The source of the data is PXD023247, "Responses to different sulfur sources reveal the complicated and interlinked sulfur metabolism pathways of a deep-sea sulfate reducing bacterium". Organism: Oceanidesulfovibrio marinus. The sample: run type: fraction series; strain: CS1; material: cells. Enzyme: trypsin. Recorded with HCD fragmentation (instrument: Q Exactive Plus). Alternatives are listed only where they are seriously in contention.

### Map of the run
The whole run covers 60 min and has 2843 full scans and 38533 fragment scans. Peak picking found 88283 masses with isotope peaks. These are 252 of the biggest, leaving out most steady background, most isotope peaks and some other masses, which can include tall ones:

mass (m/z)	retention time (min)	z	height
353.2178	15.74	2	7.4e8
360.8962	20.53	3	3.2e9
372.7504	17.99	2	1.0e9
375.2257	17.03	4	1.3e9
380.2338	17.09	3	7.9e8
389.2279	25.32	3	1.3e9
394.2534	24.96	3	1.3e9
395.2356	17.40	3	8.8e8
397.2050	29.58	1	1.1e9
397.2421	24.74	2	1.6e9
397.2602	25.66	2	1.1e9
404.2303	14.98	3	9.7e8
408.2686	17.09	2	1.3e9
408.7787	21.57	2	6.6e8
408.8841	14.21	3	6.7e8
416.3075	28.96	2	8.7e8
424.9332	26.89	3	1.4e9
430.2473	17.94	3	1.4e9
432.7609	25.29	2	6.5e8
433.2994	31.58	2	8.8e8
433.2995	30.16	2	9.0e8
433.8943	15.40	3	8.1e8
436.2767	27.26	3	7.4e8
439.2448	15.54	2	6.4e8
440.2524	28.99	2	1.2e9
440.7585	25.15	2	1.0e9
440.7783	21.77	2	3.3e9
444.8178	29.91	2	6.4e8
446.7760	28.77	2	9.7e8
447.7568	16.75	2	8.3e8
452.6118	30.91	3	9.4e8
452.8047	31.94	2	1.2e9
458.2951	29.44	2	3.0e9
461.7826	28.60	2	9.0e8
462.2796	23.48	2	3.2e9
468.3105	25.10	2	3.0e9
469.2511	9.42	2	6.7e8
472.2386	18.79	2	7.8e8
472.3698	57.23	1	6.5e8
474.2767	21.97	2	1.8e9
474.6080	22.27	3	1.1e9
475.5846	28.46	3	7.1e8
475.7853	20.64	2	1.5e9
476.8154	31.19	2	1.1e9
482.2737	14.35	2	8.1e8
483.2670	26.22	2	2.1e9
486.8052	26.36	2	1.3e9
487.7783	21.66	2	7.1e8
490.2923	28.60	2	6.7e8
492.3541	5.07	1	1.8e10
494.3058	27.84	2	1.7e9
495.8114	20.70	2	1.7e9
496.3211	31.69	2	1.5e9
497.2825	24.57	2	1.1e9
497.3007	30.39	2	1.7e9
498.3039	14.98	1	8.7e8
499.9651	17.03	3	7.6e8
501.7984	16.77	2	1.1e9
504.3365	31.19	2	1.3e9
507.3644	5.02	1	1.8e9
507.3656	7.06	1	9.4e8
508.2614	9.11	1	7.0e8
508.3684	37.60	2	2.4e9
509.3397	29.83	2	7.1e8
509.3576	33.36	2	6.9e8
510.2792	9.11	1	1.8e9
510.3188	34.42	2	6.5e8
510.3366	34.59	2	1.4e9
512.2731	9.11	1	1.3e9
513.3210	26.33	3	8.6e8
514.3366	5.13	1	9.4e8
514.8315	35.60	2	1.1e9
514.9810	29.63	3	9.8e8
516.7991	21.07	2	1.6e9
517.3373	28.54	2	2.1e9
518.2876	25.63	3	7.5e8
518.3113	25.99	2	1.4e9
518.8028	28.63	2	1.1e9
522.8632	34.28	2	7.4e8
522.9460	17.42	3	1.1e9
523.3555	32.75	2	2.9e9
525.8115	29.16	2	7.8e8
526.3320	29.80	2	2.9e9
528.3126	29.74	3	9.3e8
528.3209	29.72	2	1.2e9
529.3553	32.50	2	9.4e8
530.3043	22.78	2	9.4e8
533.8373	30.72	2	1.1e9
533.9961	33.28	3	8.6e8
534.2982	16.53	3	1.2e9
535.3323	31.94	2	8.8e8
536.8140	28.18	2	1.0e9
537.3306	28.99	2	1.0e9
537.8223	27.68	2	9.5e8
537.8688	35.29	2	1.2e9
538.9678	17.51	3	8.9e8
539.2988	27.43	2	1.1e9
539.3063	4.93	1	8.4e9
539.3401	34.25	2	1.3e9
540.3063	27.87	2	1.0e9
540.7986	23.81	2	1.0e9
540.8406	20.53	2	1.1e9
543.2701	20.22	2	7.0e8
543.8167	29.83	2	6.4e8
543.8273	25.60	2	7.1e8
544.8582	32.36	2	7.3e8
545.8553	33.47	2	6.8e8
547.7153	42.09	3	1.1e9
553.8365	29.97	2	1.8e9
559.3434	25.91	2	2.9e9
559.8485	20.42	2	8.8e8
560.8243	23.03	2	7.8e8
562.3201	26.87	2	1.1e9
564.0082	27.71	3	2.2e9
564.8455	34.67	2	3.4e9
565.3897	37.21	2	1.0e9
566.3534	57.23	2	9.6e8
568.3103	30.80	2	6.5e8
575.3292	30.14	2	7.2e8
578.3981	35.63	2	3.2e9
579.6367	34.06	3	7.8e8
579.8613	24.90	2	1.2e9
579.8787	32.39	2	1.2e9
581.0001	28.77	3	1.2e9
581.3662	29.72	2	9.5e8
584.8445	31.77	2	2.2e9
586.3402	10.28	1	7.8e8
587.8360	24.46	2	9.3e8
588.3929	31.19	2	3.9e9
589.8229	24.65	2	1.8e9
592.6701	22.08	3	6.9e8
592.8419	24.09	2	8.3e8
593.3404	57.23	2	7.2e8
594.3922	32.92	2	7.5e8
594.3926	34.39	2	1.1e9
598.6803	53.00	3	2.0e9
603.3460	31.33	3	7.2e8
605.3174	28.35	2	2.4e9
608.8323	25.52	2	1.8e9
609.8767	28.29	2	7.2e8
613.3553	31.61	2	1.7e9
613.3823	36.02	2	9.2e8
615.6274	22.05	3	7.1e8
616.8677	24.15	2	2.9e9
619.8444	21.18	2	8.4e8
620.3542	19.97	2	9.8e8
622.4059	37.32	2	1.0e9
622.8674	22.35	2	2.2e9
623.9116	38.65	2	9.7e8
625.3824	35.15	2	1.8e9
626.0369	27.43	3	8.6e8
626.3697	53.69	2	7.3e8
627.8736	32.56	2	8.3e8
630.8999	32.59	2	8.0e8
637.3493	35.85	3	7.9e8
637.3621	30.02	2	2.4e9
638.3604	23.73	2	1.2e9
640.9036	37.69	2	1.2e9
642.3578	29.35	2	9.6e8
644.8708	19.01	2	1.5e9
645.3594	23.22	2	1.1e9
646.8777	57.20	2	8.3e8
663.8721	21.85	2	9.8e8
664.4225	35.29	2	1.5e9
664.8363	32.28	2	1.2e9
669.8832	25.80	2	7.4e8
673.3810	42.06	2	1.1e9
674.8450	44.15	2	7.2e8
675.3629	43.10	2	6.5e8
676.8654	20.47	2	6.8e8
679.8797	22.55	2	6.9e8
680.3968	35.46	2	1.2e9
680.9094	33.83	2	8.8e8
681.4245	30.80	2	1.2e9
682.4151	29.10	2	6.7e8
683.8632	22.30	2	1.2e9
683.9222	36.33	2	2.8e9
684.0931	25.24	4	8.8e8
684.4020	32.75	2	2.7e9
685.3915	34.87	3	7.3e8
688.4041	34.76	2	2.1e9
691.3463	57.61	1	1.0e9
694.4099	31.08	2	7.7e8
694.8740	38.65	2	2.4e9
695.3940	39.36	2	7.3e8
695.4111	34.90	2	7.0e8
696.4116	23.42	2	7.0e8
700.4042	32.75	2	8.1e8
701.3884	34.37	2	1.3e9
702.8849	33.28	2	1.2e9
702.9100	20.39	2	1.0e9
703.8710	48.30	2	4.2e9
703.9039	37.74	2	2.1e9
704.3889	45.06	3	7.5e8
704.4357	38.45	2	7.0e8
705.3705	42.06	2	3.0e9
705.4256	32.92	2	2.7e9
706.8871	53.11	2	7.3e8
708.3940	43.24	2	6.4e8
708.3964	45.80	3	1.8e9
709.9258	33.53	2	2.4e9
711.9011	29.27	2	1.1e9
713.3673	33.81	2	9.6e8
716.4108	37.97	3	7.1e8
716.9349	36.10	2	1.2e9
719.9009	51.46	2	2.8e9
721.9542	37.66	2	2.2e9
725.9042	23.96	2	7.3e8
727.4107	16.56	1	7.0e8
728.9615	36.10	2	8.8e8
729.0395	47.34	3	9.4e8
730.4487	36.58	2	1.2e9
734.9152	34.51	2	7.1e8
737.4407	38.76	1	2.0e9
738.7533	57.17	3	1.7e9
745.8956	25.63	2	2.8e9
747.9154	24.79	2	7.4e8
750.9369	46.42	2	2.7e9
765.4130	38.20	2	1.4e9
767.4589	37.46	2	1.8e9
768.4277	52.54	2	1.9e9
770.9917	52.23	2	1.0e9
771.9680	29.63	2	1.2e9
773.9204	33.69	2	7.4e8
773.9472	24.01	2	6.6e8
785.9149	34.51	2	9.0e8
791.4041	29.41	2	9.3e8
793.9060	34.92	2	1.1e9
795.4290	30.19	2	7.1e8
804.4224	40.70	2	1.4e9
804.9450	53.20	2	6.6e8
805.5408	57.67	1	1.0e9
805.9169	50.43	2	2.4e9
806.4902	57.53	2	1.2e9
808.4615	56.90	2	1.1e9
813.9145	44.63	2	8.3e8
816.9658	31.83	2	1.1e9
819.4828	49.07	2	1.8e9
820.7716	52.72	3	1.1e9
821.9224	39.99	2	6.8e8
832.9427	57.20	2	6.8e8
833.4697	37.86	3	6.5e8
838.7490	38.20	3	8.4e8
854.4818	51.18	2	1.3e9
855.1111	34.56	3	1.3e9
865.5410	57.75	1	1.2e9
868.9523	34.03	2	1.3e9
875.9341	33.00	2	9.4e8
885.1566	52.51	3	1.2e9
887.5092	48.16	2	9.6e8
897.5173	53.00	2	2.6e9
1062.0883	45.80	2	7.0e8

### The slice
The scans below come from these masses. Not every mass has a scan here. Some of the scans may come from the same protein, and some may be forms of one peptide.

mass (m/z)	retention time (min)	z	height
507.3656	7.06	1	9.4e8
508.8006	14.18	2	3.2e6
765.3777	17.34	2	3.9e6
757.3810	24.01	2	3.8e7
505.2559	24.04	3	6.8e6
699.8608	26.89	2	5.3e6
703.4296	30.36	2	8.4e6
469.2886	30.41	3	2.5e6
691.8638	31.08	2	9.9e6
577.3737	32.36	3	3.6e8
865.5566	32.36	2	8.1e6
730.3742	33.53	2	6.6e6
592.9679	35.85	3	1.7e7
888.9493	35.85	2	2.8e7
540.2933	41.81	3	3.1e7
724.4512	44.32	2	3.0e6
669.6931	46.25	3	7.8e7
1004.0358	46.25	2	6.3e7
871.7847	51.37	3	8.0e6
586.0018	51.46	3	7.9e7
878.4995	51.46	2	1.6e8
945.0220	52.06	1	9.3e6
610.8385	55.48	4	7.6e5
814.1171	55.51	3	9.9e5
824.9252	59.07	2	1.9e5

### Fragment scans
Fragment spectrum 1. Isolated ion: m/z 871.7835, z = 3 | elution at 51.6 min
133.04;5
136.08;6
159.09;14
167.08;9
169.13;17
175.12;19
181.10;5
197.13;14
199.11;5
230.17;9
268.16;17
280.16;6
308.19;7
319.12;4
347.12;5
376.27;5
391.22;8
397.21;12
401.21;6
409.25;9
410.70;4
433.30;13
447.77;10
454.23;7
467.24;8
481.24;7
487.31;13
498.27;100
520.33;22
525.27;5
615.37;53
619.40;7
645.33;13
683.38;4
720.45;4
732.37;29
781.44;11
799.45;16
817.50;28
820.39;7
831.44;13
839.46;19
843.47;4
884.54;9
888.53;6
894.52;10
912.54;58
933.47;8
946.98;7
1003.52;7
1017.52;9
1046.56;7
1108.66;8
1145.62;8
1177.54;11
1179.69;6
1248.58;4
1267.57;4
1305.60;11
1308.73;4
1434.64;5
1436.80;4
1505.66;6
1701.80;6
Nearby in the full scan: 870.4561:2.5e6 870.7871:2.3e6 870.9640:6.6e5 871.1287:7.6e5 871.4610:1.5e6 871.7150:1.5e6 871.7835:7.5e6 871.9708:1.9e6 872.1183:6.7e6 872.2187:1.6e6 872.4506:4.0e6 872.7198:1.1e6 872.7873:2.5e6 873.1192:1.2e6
Peak annotations: C(cam) immonium (133.04), W immonium (159.09), int. PV-CO (169.13), y1 (175.12), int. PV (197.13), whole tag (230.17), int. PVA (268.16), int. C(cam)W-CO (319.12), int. C(cam)W (347.12), int. PVAE (397.21), y3 (401.21), int. PVAEG (454.23), y4-NH3 (481.24), b3 (487.31), y4 (498.27), int. PVAEGA (525.27), b4 (615.37), y5 (645.33), y6 (732.37), b6-H2O (781.44), b6 (799.45), y7 (831.44), a7 (884.54), b7-H2O (894.52), b7 (912.54), y8 (1017.52), b9 (1108.66), y9 (1177.54), b10 (1179.69), y10 (1248.58), y11 (1305.60), b11 (1308.73), y12 (1434.64), b13 (1436.80), y15 (1701.80)
Candidate sequences:
* (tmt)-ASVQPSLPVAEGAC(cam)WVSFPPER	0.99
Protein: ABC transporter ATP-binding protein (DQK91_16810, A0A6P1ZE91)
Another precursor seems to contribute: (tmt)-ADC(cam)IMILVPDQHQAAIYNEAIAPTVSGK(tmt), charge 4, m/z 871.72; its peaks: y1 (376.27), y2 (433.30), y3 (520.33), y4 (619.40), y5 (720.45), y6 (817.50), b5 (820.39), y7 (888.53), b6 (933.47), b7 (1046.56), b8 (1145.62)

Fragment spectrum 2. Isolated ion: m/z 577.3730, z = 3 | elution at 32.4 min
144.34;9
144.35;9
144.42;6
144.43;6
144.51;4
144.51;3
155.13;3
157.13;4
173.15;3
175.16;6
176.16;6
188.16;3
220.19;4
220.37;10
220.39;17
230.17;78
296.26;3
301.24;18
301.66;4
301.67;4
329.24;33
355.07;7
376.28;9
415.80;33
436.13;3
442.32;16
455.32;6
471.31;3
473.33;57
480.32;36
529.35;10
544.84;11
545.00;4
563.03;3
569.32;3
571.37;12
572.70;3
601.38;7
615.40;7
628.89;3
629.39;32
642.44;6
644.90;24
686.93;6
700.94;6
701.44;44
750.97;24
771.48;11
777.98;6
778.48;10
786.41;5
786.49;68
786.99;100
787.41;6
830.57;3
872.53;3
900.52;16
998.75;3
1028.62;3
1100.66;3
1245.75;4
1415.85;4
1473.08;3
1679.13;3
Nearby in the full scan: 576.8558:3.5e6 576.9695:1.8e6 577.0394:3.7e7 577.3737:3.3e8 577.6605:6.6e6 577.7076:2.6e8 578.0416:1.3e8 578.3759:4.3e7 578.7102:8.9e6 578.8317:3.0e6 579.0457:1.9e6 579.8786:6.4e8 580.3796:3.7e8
Peak annotations: whole tag (230.17), a1 (301.24), b1 (329.24), y1 (376.28), y3++ (415.80), b2 (442.32), y2-H2O (455.32), y4-H2O++ (471.31), y2 (473.33), y4++ (480.32), b3 (529.35), y5++ (544.84), precursor-H2O+++ (571.37), y6++ (601.38), b7++ (629.39), b4 (642.44), y7++ (644.90), y8++ (701.44), b5 (771.48), a6 (872.53), b6 (900.52)
Candidate sequences:
* (tmt)-VLSIEEK(tmt)PK(tmt)	0.99
Protein: Glucose-1-phosphate thymidylyltransferase (rfbA, A0A6P1ZM82)

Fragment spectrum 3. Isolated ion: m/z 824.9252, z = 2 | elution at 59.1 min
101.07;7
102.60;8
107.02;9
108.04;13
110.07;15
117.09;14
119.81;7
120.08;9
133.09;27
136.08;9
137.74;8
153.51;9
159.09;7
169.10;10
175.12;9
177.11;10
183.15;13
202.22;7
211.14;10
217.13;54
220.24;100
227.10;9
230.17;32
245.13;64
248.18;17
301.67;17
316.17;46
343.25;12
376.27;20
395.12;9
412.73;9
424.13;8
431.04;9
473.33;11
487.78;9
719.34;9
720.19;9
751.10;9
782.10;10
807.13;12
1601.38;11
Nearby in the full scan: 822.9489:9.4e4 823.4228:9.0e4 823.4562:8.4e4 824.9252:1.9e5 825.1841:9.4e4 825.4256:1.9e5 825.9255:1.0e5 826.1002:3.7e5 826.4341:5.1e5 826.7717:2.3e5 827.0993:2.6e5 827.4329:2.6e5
Peak annotations: none
Candidate sequences: not identified

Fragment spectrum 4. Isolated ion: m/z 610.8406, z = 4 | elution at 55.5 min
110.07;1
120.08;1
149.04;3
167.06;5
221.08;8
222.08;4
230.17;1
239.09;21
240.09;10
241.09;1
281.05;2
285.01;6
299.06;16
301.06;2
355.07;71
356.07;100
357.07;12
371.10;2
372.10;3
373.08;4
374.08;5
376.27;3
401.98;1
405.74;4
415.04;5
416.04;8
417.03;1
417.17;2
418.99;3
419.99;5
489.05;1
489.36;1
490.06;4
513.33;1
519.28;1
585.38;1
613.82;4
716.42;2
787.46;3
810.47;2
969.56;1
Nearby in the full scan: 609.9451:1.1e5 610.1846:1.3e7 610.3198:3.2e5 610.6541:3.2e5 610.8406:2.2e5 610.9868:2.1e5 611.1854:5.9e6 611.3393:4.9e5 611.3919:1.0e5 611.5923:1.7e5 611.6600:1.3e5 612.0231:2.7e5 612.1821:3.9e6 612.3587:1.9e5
Peak annotations: H immonium (110.07), F immonium (120.08), whole tag (230.17), y1 (376.27), y5++ (405.74), y2 (513.33), b3 (585.38), y9++ (613.82), b4 (716.42), b5 (787.46), y5 (810.47), b7-H2O (969.56)
Candidate sequences:
* (tmt)-IELMALSLNPGFDPEAHK(tmt)	0.90
Protein: tRNA 2-thiocytidine biosynthesis protein TtcA (DQK91_15760, A0A6P1ZES8)

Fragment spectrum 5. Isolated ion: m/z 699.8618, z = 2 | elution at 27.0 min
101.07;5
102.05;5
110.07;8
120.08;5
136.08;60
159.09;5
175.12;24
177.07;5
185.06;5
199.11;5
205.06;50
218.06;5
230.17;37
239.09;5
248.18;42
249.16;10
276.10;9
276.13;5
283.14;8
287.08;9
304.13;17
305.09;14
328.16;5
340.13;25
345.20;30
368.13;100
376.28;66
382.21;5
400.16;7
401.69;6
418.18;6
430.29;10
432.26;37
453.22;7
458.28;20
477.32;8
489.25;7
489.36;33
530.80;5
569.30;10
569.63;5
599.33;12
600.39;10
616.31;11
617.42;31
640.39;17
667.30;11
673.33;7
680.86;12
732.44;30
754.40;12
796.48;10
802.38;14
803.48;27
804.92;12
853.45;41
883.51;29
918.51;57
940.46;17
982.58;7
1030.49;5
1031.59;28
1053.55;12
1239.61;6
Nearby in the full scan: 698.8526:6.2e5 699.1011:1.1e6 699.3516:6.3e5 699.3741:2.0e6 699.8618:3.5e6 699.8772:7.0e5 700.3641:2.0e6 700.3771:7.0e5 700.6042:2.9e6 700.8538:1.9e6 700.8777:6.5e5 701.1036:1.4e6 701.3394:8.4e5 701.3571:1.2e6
Peak annotations: Q immonium (101.07), Y immonium (136.08), a2 (177.07), b2 (205.06), whole tag (230.17), b3-CH4SO (304.13), a3 (340.13), b3 (368.13), y1 (376.28), y2 (489.36), y3-NH3 (600.39), y3 (617.42), y4 (732.44), y5 (803.48), y6 (918.51), y7 (1031.59)
Candidate sequences:
* M(ox)GYIDADQLK(tmt)	0.99
Protein: Glucose-1-phosphate thymidylyltransferase (rfbA, A0A6P1ZM82)

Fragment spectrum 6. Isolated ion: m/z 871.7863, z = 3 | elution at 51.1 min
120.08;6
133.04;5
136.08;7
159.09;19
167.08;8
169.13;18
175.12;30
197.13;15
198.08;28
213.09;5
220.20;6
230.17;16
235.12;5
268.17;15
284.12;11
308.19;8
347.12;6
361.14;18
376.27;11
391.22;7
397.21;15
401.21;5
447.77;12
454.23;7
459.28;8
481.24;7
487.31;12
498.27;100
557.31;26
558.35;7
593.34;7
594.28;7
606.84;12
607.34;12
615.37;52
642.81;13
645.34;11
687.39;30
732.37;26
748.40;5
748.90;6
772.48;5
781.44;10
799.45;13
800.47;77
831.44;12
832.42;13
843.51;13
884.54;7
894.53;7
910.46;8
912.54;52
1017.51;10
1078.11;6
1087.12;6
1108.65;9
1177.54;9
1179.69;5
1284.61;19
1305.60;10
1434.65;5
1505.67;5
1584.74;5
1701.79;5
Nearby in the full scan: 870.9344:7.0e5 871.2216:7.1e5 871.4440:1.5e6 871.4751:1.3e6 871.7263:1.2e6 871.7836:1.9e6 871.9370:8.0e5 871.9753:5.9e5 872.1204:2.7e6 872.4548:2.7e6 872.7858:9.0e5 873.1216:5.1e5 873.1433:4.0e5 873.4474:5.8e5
The same precursor as scan 1. Shared peaks include scan 1's y5, y6, y7, y8, y9, y11, y12 and y15.
Peak annotations: F immonium (120.08), C(cam) immonium (133.04), W immonium (159.09), int. PV-CO (169.13), y1 (175.12), int. PV (197.13), whole tag (230.17), int. PVA (268.17), int. C(cam)W (347.12), int. PVAE (397.21), y3 (401.21), int. PVAEG (454.23), y4-NH3 (481.24), b3 (487.31), y4 (498.27), b4 (615.37), y5 (645.34), y6 (732.37), b6-H2O (781.44), b6 (799.45), y7 (831.44), a7 (884.54), b7-H2O (894.53), b7 (912.54), y8 (1017.51), b9 (1108.65), y9 (1177.54), b10 (1179.69), y11 (1305.60), y12 (1434.65), y15 (1701.79)
Candidate sequences:
* (tmt)-ASVQPSLPVAEGAC(cam)WVSFPPER	0.99
Protein: ABC transporter ATP-binding protein (DQK91_16810, A0A6P1ZE91)

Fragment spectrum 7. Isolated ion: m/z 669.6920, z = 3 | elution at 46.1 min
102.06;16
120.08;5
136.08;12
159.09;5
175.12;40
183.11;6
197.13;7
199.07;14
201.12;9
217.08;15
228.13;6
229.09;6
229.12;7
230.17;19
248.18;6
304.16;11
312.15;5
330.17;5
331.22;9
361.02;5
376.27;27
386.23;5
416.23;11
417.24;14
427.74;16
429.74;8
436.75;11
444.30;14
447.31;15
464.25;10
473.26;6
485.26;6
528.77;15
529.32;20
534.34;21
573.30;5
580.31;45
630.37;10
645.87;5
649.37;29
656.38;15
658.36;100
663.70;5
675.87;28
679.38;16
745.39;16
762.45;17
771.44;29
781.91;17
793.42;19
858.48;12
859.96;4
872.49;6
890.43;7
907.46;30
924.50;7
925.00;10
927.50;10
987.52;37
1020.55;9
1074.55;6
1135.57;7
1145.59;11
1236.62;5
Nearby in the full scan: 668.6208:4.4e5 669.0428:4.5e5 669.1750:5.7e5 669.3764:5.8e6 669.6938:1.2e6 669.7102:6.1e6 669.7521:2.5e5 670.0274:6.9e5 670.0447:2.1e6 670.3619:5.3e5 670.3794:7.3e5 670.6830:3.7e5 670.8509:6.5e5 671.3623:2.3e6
Peak annotations: E immonium (102.06), Y immonium (136.08), y1 (175.12), int. TD-H2O (199.07), int. DL-CO (201.12), int. TD (217.08), int. LN (228.13), int. NN (229.09), int. DL (229.12), whole tag (230.17), y2 (304.16), int. ITD-H2O (312.15), int. ITD (330.17), b2 (416.23), y3 (417.24), int. ELEI (485.26), b3 (529.32), y4 (580.31), a4 (630.37), b4 (658.36), y5 (679.38), b5 (771.44), y6 (793.42), b6 (872.49), y7-NH3 (890.43), y7 (907.46), b7 (987.52), y8 (1020.55), y9 (1135.57), y10 (1236.62)
Candidate sequences:
* (tmt)-GELEITDLNNVYLER	0.99
Protein: Glucose-1-phosphate thymidylyltransferase (rfbA, A0A6P1ZM82)

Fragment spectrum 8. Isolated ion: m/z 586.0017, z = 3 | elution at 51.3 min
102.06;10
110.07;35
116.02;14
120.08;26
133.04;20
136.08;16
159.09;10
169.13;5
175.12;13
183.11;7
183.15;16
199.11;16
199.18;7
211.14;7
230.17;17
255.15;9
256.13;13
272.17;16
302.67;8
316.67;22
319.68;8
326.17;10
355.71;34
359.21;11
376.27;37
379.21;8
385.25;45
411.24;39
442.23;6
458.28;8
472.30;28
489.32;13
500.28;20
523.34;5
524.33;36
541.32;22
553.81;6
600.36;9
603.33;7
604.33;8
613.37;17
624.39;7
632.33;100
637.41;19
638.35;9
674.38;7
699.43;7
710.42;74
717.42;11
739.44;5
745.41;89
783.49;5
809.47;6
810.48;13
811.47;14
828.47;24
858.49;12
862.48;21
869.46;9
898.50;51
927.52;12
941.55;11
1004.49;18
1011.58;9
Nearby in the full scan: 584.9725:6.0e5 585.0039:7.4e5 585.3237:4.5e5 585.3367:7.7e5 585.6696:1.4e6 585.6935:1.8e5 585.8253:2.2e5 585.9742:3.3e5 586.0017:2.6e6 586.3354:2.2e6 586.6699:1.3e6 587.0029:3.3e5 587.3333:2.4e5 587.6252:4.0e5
Peak annotations: E immonium (102.06), C(cam) immonium (133.04), y1 (175.12), int. PL-CO (183.15), int. TP (199.11), int. PL (211.14), whole tag (230.17), y2-NH3 (255.15), y2 (272.17), int. PLD (326.17), y6++ (355.71), b1 (359.21), y3 (385.25), b2 (472.30), y4 (500.28), a3 (604.33), y5 (613.37), b3 (632.33), y6 (710.42), a4 (717.42), b4 (745.41), y7 (811.47), b5 (858.49), y8 (898.50), b6-H2O (927.52), y9 (1011.58)
Candidate sequences:
* (tmt)-EIC(cam)IISTPLDLPR	0.99
Protein: Glucose-1-phosphate thymidylyltransferase (rfbA, A0A6P1ZM82)

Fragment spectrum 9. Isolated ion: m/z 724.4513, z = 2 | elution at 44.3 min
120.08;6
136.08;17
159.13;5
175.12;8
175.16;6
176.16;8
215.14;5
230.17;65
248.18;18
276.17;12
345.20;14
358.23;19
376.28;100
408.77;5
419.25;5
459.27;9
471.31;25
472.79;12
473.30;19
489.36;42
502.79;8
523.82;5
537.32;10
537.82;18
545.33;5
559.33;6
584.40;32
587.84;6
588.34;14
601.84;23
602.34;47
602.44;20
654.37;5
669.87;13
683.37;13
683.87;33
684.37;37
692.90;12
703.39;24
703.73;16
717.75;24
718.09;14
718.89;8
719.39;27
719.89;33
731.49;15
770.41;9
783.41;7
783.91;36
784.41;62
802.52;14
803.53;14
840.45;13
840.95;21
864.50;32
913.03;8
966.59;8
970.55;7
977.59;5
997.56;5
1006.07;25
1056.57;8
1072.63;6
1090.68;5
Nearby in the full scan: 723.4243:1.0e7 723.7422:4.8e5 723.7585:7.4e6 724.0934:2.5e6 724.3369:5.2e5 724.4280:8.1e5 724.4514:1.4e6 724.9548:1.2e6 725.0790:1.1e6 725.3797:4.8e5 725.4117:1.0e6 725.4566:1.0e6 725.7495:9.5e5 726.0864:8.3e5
Peak annotations: Y immonium (136.08), whole tag (230.17), b1 (358.23), y1 (376.28), b2 (471.31), y2-H2O (473.30), b3 (584.40), y3 (654.37), y5 (864.50), y6 (977.59), b7 (1072.63), y7 (1090.68)
Candidate sequences:
* (tmt)-QLLPIYDK(tmt)	0.95
Protein: Glucose-1-phosphate thymidylyltransferase (rfbA, A0A6P1ZM82)

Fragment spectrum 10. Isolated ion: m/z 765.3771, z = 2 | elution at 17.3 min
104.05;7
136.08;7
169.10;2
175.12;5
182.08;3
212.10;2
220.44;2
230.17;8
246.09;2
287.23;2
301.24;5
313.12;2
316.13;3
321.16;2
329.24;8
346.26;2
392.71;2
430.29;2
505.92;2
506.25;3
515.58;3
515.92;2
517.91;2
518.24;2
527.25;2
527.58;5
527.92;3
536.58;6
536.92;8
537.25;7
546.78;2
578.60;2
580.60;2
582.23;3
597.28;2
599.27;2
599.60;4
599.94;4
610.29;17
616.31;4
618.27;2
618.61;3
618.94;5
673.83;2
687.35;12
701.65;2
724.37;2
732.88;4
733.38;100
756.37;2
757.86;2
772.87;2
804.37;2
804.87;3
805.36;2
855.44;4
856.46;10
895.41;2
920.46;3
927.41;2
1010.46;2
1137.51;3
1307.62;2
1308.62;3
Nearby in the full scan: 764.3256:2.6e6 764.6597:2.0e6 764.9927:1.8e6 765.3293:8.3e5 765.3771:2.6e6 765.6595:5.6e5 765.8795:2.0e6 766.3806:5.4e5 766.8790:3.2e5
Peak annotations: M immonium (104.05), Y immonium (136.08), y1 (175.12), whole tag (230.17), a1 (301.24), y2-NH3 (321.16), b1 (329.24), b2 (430.29), y5 (610.29), precursor-CH4SO++ (733.38), precursor-H2O++ (756.37), b6-CH4SO (856.46), b6 (920.46), y10-CH4SO (1137.51)
Candidate sequences:
* (tmt)-VTM(ox)VEDQGSYR	0.90
Protein: ABC transporter ATP-binding protein (DQK91_16810, A0A6P1ZE91)

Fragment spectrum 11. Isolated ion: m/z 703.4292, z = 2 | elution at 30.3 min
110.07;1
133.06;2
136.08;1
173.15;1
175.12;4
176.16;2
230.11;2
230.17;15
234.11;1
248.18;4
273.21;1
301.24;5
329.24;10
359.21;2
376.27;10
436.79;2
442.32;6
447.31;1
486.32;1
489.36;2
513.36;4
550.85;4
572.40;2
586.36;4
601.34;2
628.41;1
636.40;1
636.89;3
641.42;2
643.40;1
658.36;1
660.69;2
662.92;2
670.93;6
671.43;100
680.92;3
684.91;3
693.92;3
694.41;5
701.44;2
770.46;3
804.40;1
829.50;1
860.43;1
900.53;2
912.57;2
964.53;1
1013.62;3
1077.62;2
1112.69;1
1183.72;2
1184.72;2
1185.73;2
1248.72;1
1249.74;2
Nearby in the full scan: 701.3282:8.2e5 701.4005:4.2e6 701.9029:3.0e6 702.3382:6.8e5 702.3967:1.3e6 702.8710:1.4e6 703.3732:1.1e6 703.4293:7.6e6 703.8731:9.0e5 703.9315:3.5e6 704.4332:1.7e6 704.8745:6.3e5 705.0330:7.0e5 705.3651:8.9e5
Peak annotations: whole tag (230.17), a1 (301.24), b1 (329.24), y1 (376.27), b2 (442.32), y2 (489.36), b3 (513.36), y3-CH4SO (572.40), y3 (636.40), b4 (641.42), precursor-CH4SO++ (671.43), y4-CH4SO (701.44), b5 (770.46), y5-CH4SO (829.50), y6-CH4SO (900.53), y6 (964.53), y7-CH4SO (1013.62), y7 (1077.62)
Candidate sequences:
* (tmt)-VLAQEM(ox)IK(tmt)	0.99
Protein: Glucose-1-phosphate thymidylyltransferase (rfbA, A0A6P1ZM82)

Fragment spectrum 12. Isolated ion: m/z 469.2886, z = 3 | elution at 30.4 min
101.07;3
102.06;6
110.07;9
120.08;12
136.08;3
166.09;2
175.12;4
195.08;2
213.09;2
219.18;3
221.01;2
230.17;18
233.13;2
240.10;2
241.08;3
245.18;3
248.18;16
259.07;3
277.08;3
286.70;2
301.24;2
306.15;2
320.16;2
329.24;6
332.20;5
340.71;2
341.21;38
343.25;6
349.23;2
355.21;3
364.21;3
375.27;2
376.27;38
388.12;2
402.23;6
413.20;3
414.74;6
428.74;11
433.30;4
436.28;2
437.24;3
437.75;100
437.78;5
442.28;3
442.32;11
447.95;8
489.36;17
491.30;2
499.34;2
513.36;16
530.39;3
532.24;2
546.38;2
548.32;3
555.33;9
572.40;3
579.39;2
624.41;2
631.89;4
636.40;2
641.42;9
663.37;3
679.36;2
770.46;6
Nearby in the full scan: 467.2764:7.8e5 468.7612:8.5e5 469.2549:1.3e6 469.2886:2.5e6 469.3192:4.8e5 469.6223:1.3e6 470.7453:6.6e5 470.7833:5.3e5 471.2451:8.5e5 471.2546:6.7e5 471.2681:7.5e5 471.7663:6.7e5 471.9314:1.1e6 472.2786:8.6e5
Same neutral mass as scan 11, at another charge and at about the same time. Shared peaks include that scan's b1, b2, b3, b4, b5, y1, y2 and y3.
Peak annotations: Q immonium (101.07), E immonium (102.06), whole tag (230.17), y2++ (245.18), a1 (301.24), b1 (329.24), y1 (376.27), b2 (442.32), precursor-CH4SO+++ (447.95), y2 (489.36), b3 (513.36), y3-CH4SO (572.40), y3 (636.40), b4 (641.42), b5 (770.46)
Candidate sequences:
* (tmt)-VLAQEM(ox)IK(tmt)	0.99
Protein: Glucose-1-phosphate thymidylyltransferase (rfbA, A0A6P1ZM82)

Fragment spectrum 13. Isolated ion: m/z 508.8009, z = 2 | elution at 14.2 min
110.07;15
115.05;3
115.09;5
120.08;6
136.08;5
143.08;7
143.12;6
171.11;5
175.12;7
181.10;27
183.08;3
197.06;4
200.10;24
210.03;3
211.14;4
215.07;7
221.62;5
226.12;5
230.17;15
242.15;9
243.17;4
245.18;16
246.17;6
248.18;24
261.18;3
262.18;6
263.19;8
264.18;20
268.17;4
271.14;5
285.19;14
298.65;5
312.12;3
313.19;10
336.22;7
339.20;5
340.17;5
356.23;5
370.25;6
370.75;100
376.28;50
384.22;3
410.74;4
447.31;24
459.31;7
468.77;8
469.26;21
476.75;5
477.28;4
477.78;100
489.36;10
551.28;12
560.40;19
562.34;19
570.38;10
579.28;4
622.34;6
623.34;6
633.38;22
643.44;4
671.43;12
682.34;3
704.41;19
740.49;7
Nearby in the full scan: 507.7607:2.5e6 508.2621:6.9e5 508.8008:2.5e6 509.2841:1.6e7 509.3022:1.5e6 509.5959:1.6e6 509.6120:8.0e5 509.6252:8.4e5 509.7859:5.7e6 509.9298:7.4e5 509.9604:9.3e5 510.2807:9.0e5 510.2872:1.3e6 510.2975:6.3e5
Peak annotations: a2 (115.09), b2 (143.08), b3 (200.10), whole tag (230.17), int. AGL (242.15), a4 (285.19), b4 (313.19), a5 (356.23), y1 (376.28), b5 (384.22), y2 (447.31), y3 (562.34), y4 (633.38), y5 (704.41)
Candidate sequences:
* AAGLAADAK(tmt)	0.99
Protein: ABC transporter ATP-binding protein (DQK91_16810, A0A6P1ZE91)

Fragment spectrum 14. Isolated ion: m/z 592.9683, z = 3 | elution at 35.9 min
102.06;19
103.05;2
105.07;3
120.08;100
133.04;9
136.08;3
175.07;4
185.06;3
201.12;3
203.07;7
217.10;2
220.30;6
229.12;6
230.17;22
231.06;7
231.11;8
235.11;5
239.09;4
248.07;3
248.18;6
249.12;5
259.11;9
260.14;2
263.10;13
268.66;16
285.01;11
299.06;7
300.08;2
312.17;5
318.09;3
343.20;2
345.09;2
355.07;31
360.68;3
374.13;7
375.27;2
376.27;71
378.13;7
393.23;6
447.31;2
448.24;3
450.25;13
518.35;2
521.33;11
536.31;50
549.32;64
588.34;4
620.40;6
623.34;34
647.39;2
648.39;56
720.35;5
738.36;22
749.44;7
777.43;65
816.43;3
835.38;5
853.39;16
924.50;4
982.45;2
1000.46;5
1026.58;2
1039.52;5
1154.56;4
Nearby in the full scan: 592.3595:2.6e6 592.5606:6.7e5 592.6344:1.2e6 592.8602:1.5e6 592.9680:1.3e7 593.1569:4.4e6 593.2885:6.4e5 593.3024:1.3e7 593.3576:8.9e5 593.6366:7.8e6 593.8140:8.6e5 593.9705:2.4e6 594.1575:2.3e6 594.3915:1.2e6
Peak annotations: E immonium (102.06), F immonium (120.08), C(cam) immonium (133.04), Y immonium (136.08), int. DS-CO (175.07), int. DS-H2O (185.06), int. VE-CO (201.12), int. DS (203.07), int. VE (229.12), whole tag (230.17), int. DD (231.06), int. FD-CO (235.11), int. SC(cam) (248.07), y2-NH3++ (260.14), int. FD (263.10), y2++ (268.66), int. DDS-H2O (300.08), y3++ (312.17), int. DDS (318.09), y4-H2O++ (360.68), y1 (376.27), int. FDD (378.13), b1 (393.23), b2 (450.25), a3 (521.33), y2 (536.31), b3 (549.32), a4 (620.40), y3 (623.34), b4 (648.39), y4-H2O (720.35), y4 (738.36), a5 (749.44), b5 (777.43), y5-H2O (835.38), y5 (853.39), b6 (924.50), y6-H2O (982.45), y6 (1000.46), b7 (1039.52), b8 (1154.56)
Candidate sequences:
* (tmt)-YGVVEFDDSC(cam)K(tmt)	0.99
Protein: Glucose-1-phosphate thymidylyltransferase (rfbA, A0A6P1ZM82)

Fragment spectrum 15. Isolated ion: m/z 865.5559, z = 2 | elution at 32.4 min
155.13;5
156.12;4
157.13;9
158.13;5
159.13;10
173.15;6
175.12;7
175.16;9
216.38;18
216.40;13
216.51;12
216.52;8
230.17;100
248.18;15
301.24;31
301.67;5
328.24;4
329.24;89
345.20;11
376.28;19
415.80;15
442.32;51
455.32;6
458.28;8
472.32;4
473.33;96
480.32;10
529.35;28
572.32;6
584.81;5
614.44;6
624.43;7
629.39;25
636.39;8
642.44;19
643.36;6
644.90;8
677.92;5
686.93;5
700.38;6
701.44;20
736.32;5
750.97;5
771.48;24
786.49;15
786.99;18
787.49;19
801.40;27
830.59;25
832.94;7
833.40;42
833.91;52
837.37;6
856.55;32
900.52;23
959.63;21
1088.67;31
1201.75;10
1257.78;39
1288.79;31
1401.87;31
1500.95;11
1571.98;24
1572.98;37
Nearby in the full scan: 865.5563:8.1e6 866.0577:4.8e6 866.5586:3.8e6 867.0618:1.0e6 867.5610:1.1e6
Same neutral mass as scan 2, at another charge and at about the same time. The peaks in common include scan 2's b5, b6, b7++, y1, y2, y4++, y7++ and y8++.
Peak annotations: whole tag (230.17), a1 (301.24), b1 (329.24), y1 (376.28), b2 (442.32), y2-H2O (455.32), y2 (473.33), y4++ (480.32), b3 (529.35), a4 (614.44), b4-H2O (624.43), b7++ (629.39), b4 (642.44), y7++ (644.90), b8++ (677.92), y8++ (701.44), b5 (771.48), y3 (830.59), precursor-H2O++ (856.55), b6 (900.52), y4 (959.63), y5 (1088.67), y6 (1201.75), b7 (1257.78), y7 (1288.79), y8 (1401.87)
Candidate sequences:
* (tmt)-VLSIEEK(tmt)PK(tmt)	0.99
Protein: Glucose-1-phosphate thymidylyltransferase (rfbA, A0A6P1ZM82)

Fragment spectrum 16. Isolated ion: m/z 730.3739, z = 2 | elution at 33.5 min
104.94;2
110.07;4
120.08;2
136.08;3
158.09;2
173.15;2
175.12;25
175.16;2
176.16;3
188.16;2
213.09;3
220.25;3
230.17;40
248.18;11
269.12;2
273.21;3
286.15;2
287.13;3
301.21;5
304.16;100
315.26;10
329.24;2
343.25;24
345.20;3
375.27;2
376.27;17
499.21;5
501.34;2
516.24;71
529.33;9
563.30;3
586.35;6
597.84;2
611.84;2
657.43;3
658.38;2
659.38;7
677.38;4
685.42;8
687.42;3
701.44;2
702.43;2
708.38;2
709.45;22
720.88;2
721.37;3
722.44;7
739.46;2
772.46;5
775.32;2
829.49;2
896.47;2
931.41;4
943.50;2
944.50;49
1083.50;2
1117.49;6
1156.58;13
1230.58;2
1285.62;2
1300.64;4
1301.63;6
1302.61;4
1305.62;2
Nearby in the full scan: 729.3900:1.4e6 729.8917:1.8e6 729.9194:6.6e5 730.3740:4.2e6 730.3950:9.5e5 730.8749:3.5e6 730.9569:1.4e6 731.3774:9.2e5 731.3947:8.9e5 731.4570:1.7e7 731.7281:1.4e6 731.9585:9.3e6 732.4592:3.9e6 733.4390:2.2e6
Peak annotations: y1-NH3 (158.09), y1 (175.12), int. DP (213.09), whole tag (230.17), y2-H2O (286.15), y2-NH3 (287.13), y2 (304.16), a1 (315.26), b1 (343.25), y4-NH3 (499.21), a2 (501.34), y4 (516.24), b2 (529.33), b3 (586.35), a4 (657.43), b4 (685.42), precursor-H2O++ (721.37), b5 (772.46), y7 (775.32), y9 (931.41), b7 (944.50), y10 (1117.49), b9 (1156.58), b10 (1285.62)
Candidate sequences:
* (tmt)-LWGVSGDPDER	0.99
Protein: Uncharacterized protein (DQK91_11335, A0A6P1ZHB0)

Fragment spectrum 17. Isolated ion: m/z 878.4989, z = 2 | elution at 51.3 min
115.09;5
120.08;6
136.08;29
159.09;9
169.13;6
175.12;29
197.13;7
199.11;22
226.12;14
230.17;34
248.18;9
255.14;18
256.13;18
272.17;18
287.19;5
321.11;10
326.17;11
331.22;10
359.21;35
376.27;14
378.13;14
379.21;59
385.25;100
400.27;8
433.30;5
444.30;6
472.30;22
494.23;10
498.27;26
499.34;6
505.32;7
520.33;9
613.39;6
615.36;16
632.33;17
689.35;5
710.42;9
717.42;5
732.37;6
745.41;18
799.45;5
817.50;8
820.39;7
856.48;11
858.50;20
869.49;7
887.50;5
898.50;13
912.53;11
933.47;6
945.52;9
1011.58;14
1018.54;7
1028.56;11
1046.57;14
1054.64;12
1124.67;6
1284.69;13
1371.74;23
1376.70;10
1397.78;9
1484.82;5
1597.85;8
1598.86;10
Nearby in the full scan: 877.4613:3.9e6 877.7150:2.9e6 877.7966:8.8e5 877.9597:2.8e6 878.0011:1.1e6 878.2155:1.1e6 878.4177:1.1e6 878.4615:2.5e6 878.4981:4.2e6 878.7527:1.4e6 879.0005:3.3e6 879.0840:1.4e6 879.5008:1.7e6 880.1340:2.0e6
The same neutral mass as scan 8, in a different charge state and at about the same time. Recurring here: scan 8's b4, b5, y1, y2, y3, y6, y8 and y9.
Peak annotations: y1 (175.12), int. TP (199.11), whole tag (230.17), y2-NH3 (255.14), y2 (272.17), int. PLD (326.17), a1 (331.22), b1 (359.21), y3 (385.25), a2 (444.30), b2 (472.30), b3 (632.33), y6 (710.42), a4 (717.42), b4 (745.41), b5 (858.50), precursor-H2O++ (869.49), y8 (898.50), b6 (945.52), y9 (1011.58), b7-H2O (1028.56), b7 (1046.57), y10 (1124.67), y11 (1284.69), b10 (1371.74), y12 (1397.78), b11 (1484.82)
Candidate sequences:
* (tmt)-EIC(cam)IISTPLDLPR	0.99
Protein: Glucose-1-phosphate thymidylyltransferase (rfbA, A0A6P1ZM82)

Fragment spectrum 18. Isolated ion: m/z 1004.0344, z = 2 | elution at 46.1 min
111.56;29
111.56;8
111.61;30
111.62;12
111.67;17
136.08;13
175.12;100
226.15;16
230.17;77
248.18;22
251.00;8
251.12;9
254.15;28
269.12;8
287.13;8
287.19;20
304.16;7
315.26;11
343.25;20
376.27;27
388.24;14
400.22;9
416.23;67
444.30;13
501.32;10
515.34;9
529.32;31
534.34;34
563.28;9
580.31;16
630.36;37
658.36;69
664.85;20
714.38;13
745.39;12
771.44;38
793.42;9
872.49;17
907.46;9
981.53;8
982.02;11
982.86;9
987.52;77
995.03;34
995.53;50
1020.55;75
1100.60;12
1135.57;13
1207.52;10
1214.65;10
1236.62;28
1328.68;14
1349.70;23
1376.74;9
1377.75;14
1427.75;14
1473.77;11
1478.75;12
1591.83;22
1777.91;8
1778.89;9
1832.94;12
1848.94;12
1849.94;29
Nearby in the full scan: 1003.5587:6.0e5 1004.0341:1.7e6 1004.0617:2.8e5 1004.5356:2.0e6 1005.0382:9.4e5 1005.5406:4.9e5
Same neutral mass as scan 7, at another charge and at about the same time. The peaks in common include that scan's y1, y2, y4, y6, y7, y8, y9 and y10.
Peak annotations: Y immonium (136.08), y1 (175.12), whole tag (230.17), y2-NH3 (287.13), b1 (287.19), y2 (304.16), a2 (388.24), y3-NH3 (400.22), b2 (416.23), a3 (501.32), b3 (529.32), y4-NH3 (563.28), y4 (580.31), a4 (630.36), b4 (658.36), b5 (771.44), y6 (793.42), b6 (872.49), y7 (907.46), b7 (987.52), precursor-H2O++ (995.03), precursor-NH3++ (995.53), y8 (1020.55), b8 (1100.60), y9 (1135.57), b9 (1214.65), y10 (1236.62), b10 (1328.68), y11 (1349.70), b11 (1427.75), y12 (1478.75), y13 (1591.83), b14 (1832.94)
Candidate sequences:
* (tmt)-GELEITDLNNVYLER	0.99
Protein: Glucose-1-phosphate thymidylyltransferase (rfbA, A0A6P1ZM82)

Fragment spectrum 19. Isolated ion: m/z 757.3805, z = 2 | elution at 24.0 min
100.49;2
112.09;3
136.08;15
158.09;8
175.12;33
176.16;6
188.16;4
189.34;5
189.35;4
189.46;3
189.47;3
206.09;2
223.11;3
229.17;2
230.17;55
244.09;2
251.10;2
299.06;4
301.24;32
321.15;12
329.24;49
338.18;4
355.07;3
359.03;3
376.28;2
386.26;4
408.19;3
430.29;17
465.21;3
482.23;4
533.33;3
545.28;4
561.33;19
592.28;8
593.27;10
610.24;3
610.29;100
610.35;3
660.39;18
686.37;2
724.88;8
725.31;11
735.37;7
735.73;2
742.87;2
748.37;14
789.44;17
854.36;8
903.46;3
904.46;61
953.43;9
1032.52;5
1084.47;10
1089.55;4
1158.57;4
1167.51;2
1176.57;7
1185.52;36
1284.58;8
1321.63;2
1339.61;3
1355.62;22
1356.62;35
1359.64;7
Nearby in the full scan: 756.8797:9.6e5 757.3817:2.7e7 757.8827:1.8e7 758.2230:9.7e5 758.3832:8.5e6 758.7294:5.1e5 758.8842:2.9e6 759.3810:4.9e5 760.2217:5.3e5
Against scan 10, the neutral mass is about 15.99 Da lighter. Recurring here: that scan's b1, b2, y1 and y5. Shifted by that mass: that scan's b6 to 904.46.
Peak annotations: R-NH3 immonium (112.09), Y immonium (136.08), y1-NH3 (158.09), y1 (175.12), int. SY-CO (223.11), whole tag (230.17), int. DQ (244.09), int. SY (251.10), a1 (301.24), y2-NH3 (321.15), b1 (329.24), y2 (338.18), y3-NH3 (408.19), b2 (430.29), y4-NH3 (465.21), y4 (482.23), a3 (533.33), b3 (561.33), y5-H2O (592.28), y10++ (593.27), y5 (610.29), b4 (660.39), y6 (725.31), precursor-H2O++ (748.37), b5 (789.44), y7 (854.36), b6 (904.46), y8 (953.43), b7 (1032.52), y9 (1084.47), b8 (1089.55), b9-H2O (1158.57), y10-H2O (1167.51), b9 (1176.57), y10 (1185.52), b10-H2O (1321.63)
Candidate sequences:
* (tmt)-VTMVEDQGSYR	0.99
Protein: ABC transporter ATP-binding protein (DQK91_16810, A0A6P1ZE91)

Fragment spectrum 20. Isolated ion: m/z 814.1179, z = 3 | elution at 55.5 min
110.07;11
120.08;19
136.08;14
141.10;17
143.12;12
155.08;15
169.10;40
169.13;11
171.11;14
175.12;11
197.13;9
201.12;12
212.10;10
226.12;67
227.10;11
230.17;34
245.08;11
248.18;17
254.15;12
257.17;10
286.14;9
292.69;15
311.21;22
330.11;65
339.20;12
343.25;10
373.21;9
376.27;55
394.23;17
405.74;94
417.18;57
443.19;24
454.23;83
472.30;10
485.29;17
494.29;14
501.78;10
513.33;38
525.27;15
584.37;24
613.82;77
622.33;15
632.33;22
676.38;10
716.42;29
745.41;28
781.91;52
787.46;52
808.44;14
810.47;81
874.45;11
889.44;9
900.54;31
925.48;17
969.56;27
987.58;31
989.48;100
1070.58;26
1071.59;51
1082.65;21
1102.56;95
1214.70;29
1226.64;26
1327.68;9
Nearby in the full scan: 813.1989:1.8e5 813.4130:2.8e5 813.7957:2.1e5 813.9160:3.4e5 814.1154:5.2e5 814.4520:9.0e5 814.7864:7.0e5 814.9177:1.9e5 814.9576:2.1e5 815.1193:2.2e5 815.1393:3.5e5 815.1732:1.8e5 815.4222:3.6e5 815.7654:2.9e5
Same neutral mass as scan 4, at another charge and at about the same time. The peaks in common include scan 4's b4, b5, y1, y2, y5, y5++ and y9++.
Peak annotations: H immonium (110.07), F immonium (120.08), whole tag (230.17), y2++ (257.17), y3++ (292.69), b1 (343.25), y1 (376.27), y5++ (405.74), int. PGFD (417.18), b2 (472.30), y2 (513.33), y3 (584.37), y9++ (613.82), b4 (716.42), b5 (787.46), precursor-NH3+++ (808.44), y5 (810.47), b6 (900.54), b7-H2O (969.56), b7 (987.58), b8-H2O (1082.65), b9 (1214.70), y9 (1226.64)
Candidate sequences:
* (tmt)-IELMALSLNPGFDPEAHK(tmt)	0.99
Protein: tRNA 2-thiocytidine biosynthesis protein TtcA (DQK91_15760, A0A6P1ZES8)

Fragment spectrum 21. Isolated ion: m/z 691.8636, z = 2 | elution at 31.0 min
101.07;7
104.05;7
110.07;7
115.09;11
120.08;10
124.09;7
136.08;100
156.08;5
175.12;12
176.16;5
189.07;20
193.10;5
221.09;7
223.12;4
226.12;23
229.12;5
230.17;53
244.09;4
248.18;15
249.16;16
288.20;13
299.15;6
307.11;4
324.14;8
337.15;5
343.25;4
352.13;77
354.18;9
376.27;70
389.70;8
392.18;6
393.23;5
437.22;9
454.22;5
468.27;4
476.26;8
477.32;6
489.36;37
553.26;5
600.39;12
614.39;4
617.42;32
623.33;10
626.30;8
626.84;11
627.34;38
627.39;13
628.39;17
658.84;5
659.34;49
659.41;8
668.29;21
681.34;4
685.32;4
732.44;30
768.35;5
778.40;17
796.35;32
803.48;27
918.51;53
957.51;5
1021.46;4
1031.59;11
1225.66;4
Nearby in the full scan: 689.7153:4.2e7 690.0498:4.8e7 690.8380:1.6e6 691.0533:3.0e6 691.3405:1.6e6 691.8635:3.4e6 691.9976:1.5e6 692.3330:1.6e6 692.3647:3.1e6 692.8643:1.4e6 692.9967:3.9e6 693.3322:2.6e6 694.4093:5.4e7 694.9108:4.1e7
Relative to scan 5, the neutral mass is about 16.00 Da lighter. Shared peaks include that scan's y1, y2, y3, y4, y5, y6 and y7. Moved by the same mass: scan 5's b2 to 189.07, b3 to 352.13.
Peak annotations: Q immonium (101.07), M immonium (104.05), Y immonium (136.08), b2 (189.07), int. GY-CO (193.10), int. GY (221.09), int. ID (229.12), whole tag (230.17), int. DQ (244.09), a3 (324.14), b3 (352.13), y1 (376.27), int. YID (392.18), y2 (489.36), y3-NH3 (600.39), y3 (617.42), y4 (732.44), y5 (803.48), y6 (918.51), y7 (1031.59)
Candidate sequences:
* MGYIDADQLK(tmt)	0.99
Protein: Glucose-1-phosphate thymidylyltransferase (rfbA, A0A6P1ZM82)

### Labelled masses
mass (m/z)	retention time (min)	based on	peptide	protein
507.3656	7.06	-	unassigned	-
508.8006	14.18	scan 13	AAGLAADAK(tmt)	ABC transporter ATP-binding protein (A0A6P1ZE91)
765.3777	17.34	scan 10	(tmt)-VTM(ox)VEDQGSYR	ABC transporter ATP-binding protein (A0A6P1ZE91)
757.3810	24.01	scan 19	(tmt)-VTMVEDQGSYR	ABC transporter ATP-binding protein (A0A6P1ZE91)
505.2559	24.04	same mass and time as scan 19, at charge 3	(tmt)-VTMVEDQGSYR	ABC transporter ATP-binding protein (A0A6P1ZE91)
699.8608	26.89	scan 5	M(ox)GYIDADQLK(tmt)	rfbA
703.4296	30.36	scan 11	(tmt)-VLAQEM(ox)IK(tmt)	rfbA
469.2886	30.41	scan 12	(tmt)-VLAQEM(ox)IK(tmt)	rfbA
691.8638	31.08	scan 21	MGYIDADQLK(tmt)	rfbA
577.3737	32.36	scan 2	(tmt)-VLSIEEK(tmt)PK(tmt)	rfbA
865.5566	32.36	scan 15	(tmt)-VLSIEEK(tmt)PK(tmt)	rfbA
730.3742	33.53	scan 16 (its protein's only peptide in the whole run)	(tmt)-LWGVSGDPDER	Uncharacterized protein (A0A6P1ZHB0) (rests on one peptide)
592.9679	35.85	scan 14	(tmt)-YGVVEFDDSC(cam)K(tmt)	rfbA
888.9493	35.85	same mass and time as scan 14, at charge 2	(tmt)-YGVVEFDDSC(cam)K(tmt)	rfbA
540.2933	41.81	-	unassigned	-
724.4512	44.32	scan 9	(tmt)-QLLPIYDK(tmt)	rfbA
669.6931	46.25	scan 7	(tmt)-GELEITDLNNVYLER	rfbA
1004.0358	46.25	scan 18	(tmt)-GELEITDLNNVYLER	rfbA
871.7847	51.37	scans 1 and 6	(tmt)-ASVQPSLPVAEGAC(cam)WVSFPPER	ABC transporter ATP-binding protein (A0A6P1ZE91)
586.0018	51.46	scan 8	(tmt)-EIC(cam)IISTPLDLPR	rfbA
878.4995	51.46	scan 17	(tmt)-EIC(cam)IISTPLDLPR	rfbA
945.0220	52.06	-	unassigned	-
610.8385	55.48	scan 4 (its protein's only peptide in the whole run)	(tmt)-IELMALSLNPGFDPEAHK(tmt)	tRNA 2-thiocytidine biosynthesis protein TtcA (A0A6P1ZES8) (rests on one peptide)
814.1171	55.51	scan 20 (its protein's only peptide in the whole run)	(tmt)-IELMALSLNPGFDPEAHK(tmt)	tRNA 2-thiocytidine biosynthesis protein TtcA (A0A6P1ZES8) (rests on one peptide)
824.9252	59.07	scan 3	unassigned	-

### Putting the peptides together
- Scans 1, 6, 10, 13 and 19: 3 peptides of ABC transporter ATP-binding protein (DQK91_16810, A0A6P1ZE91). These scans cover residues 137-145, 306-316 and 329-350 of its 363 residues.
- Scans 2, 5, 7, 8, 9, 11, 12, 14, 15, 17, 18 and 21: 7 peptides of Glucose-1-phosphate thymidylyltransferase (rfbA, A0A6P1ZM82). These scans cover residues 24-31, 48-60, 143-162, 193-207 and 258-275 of its 295 residues.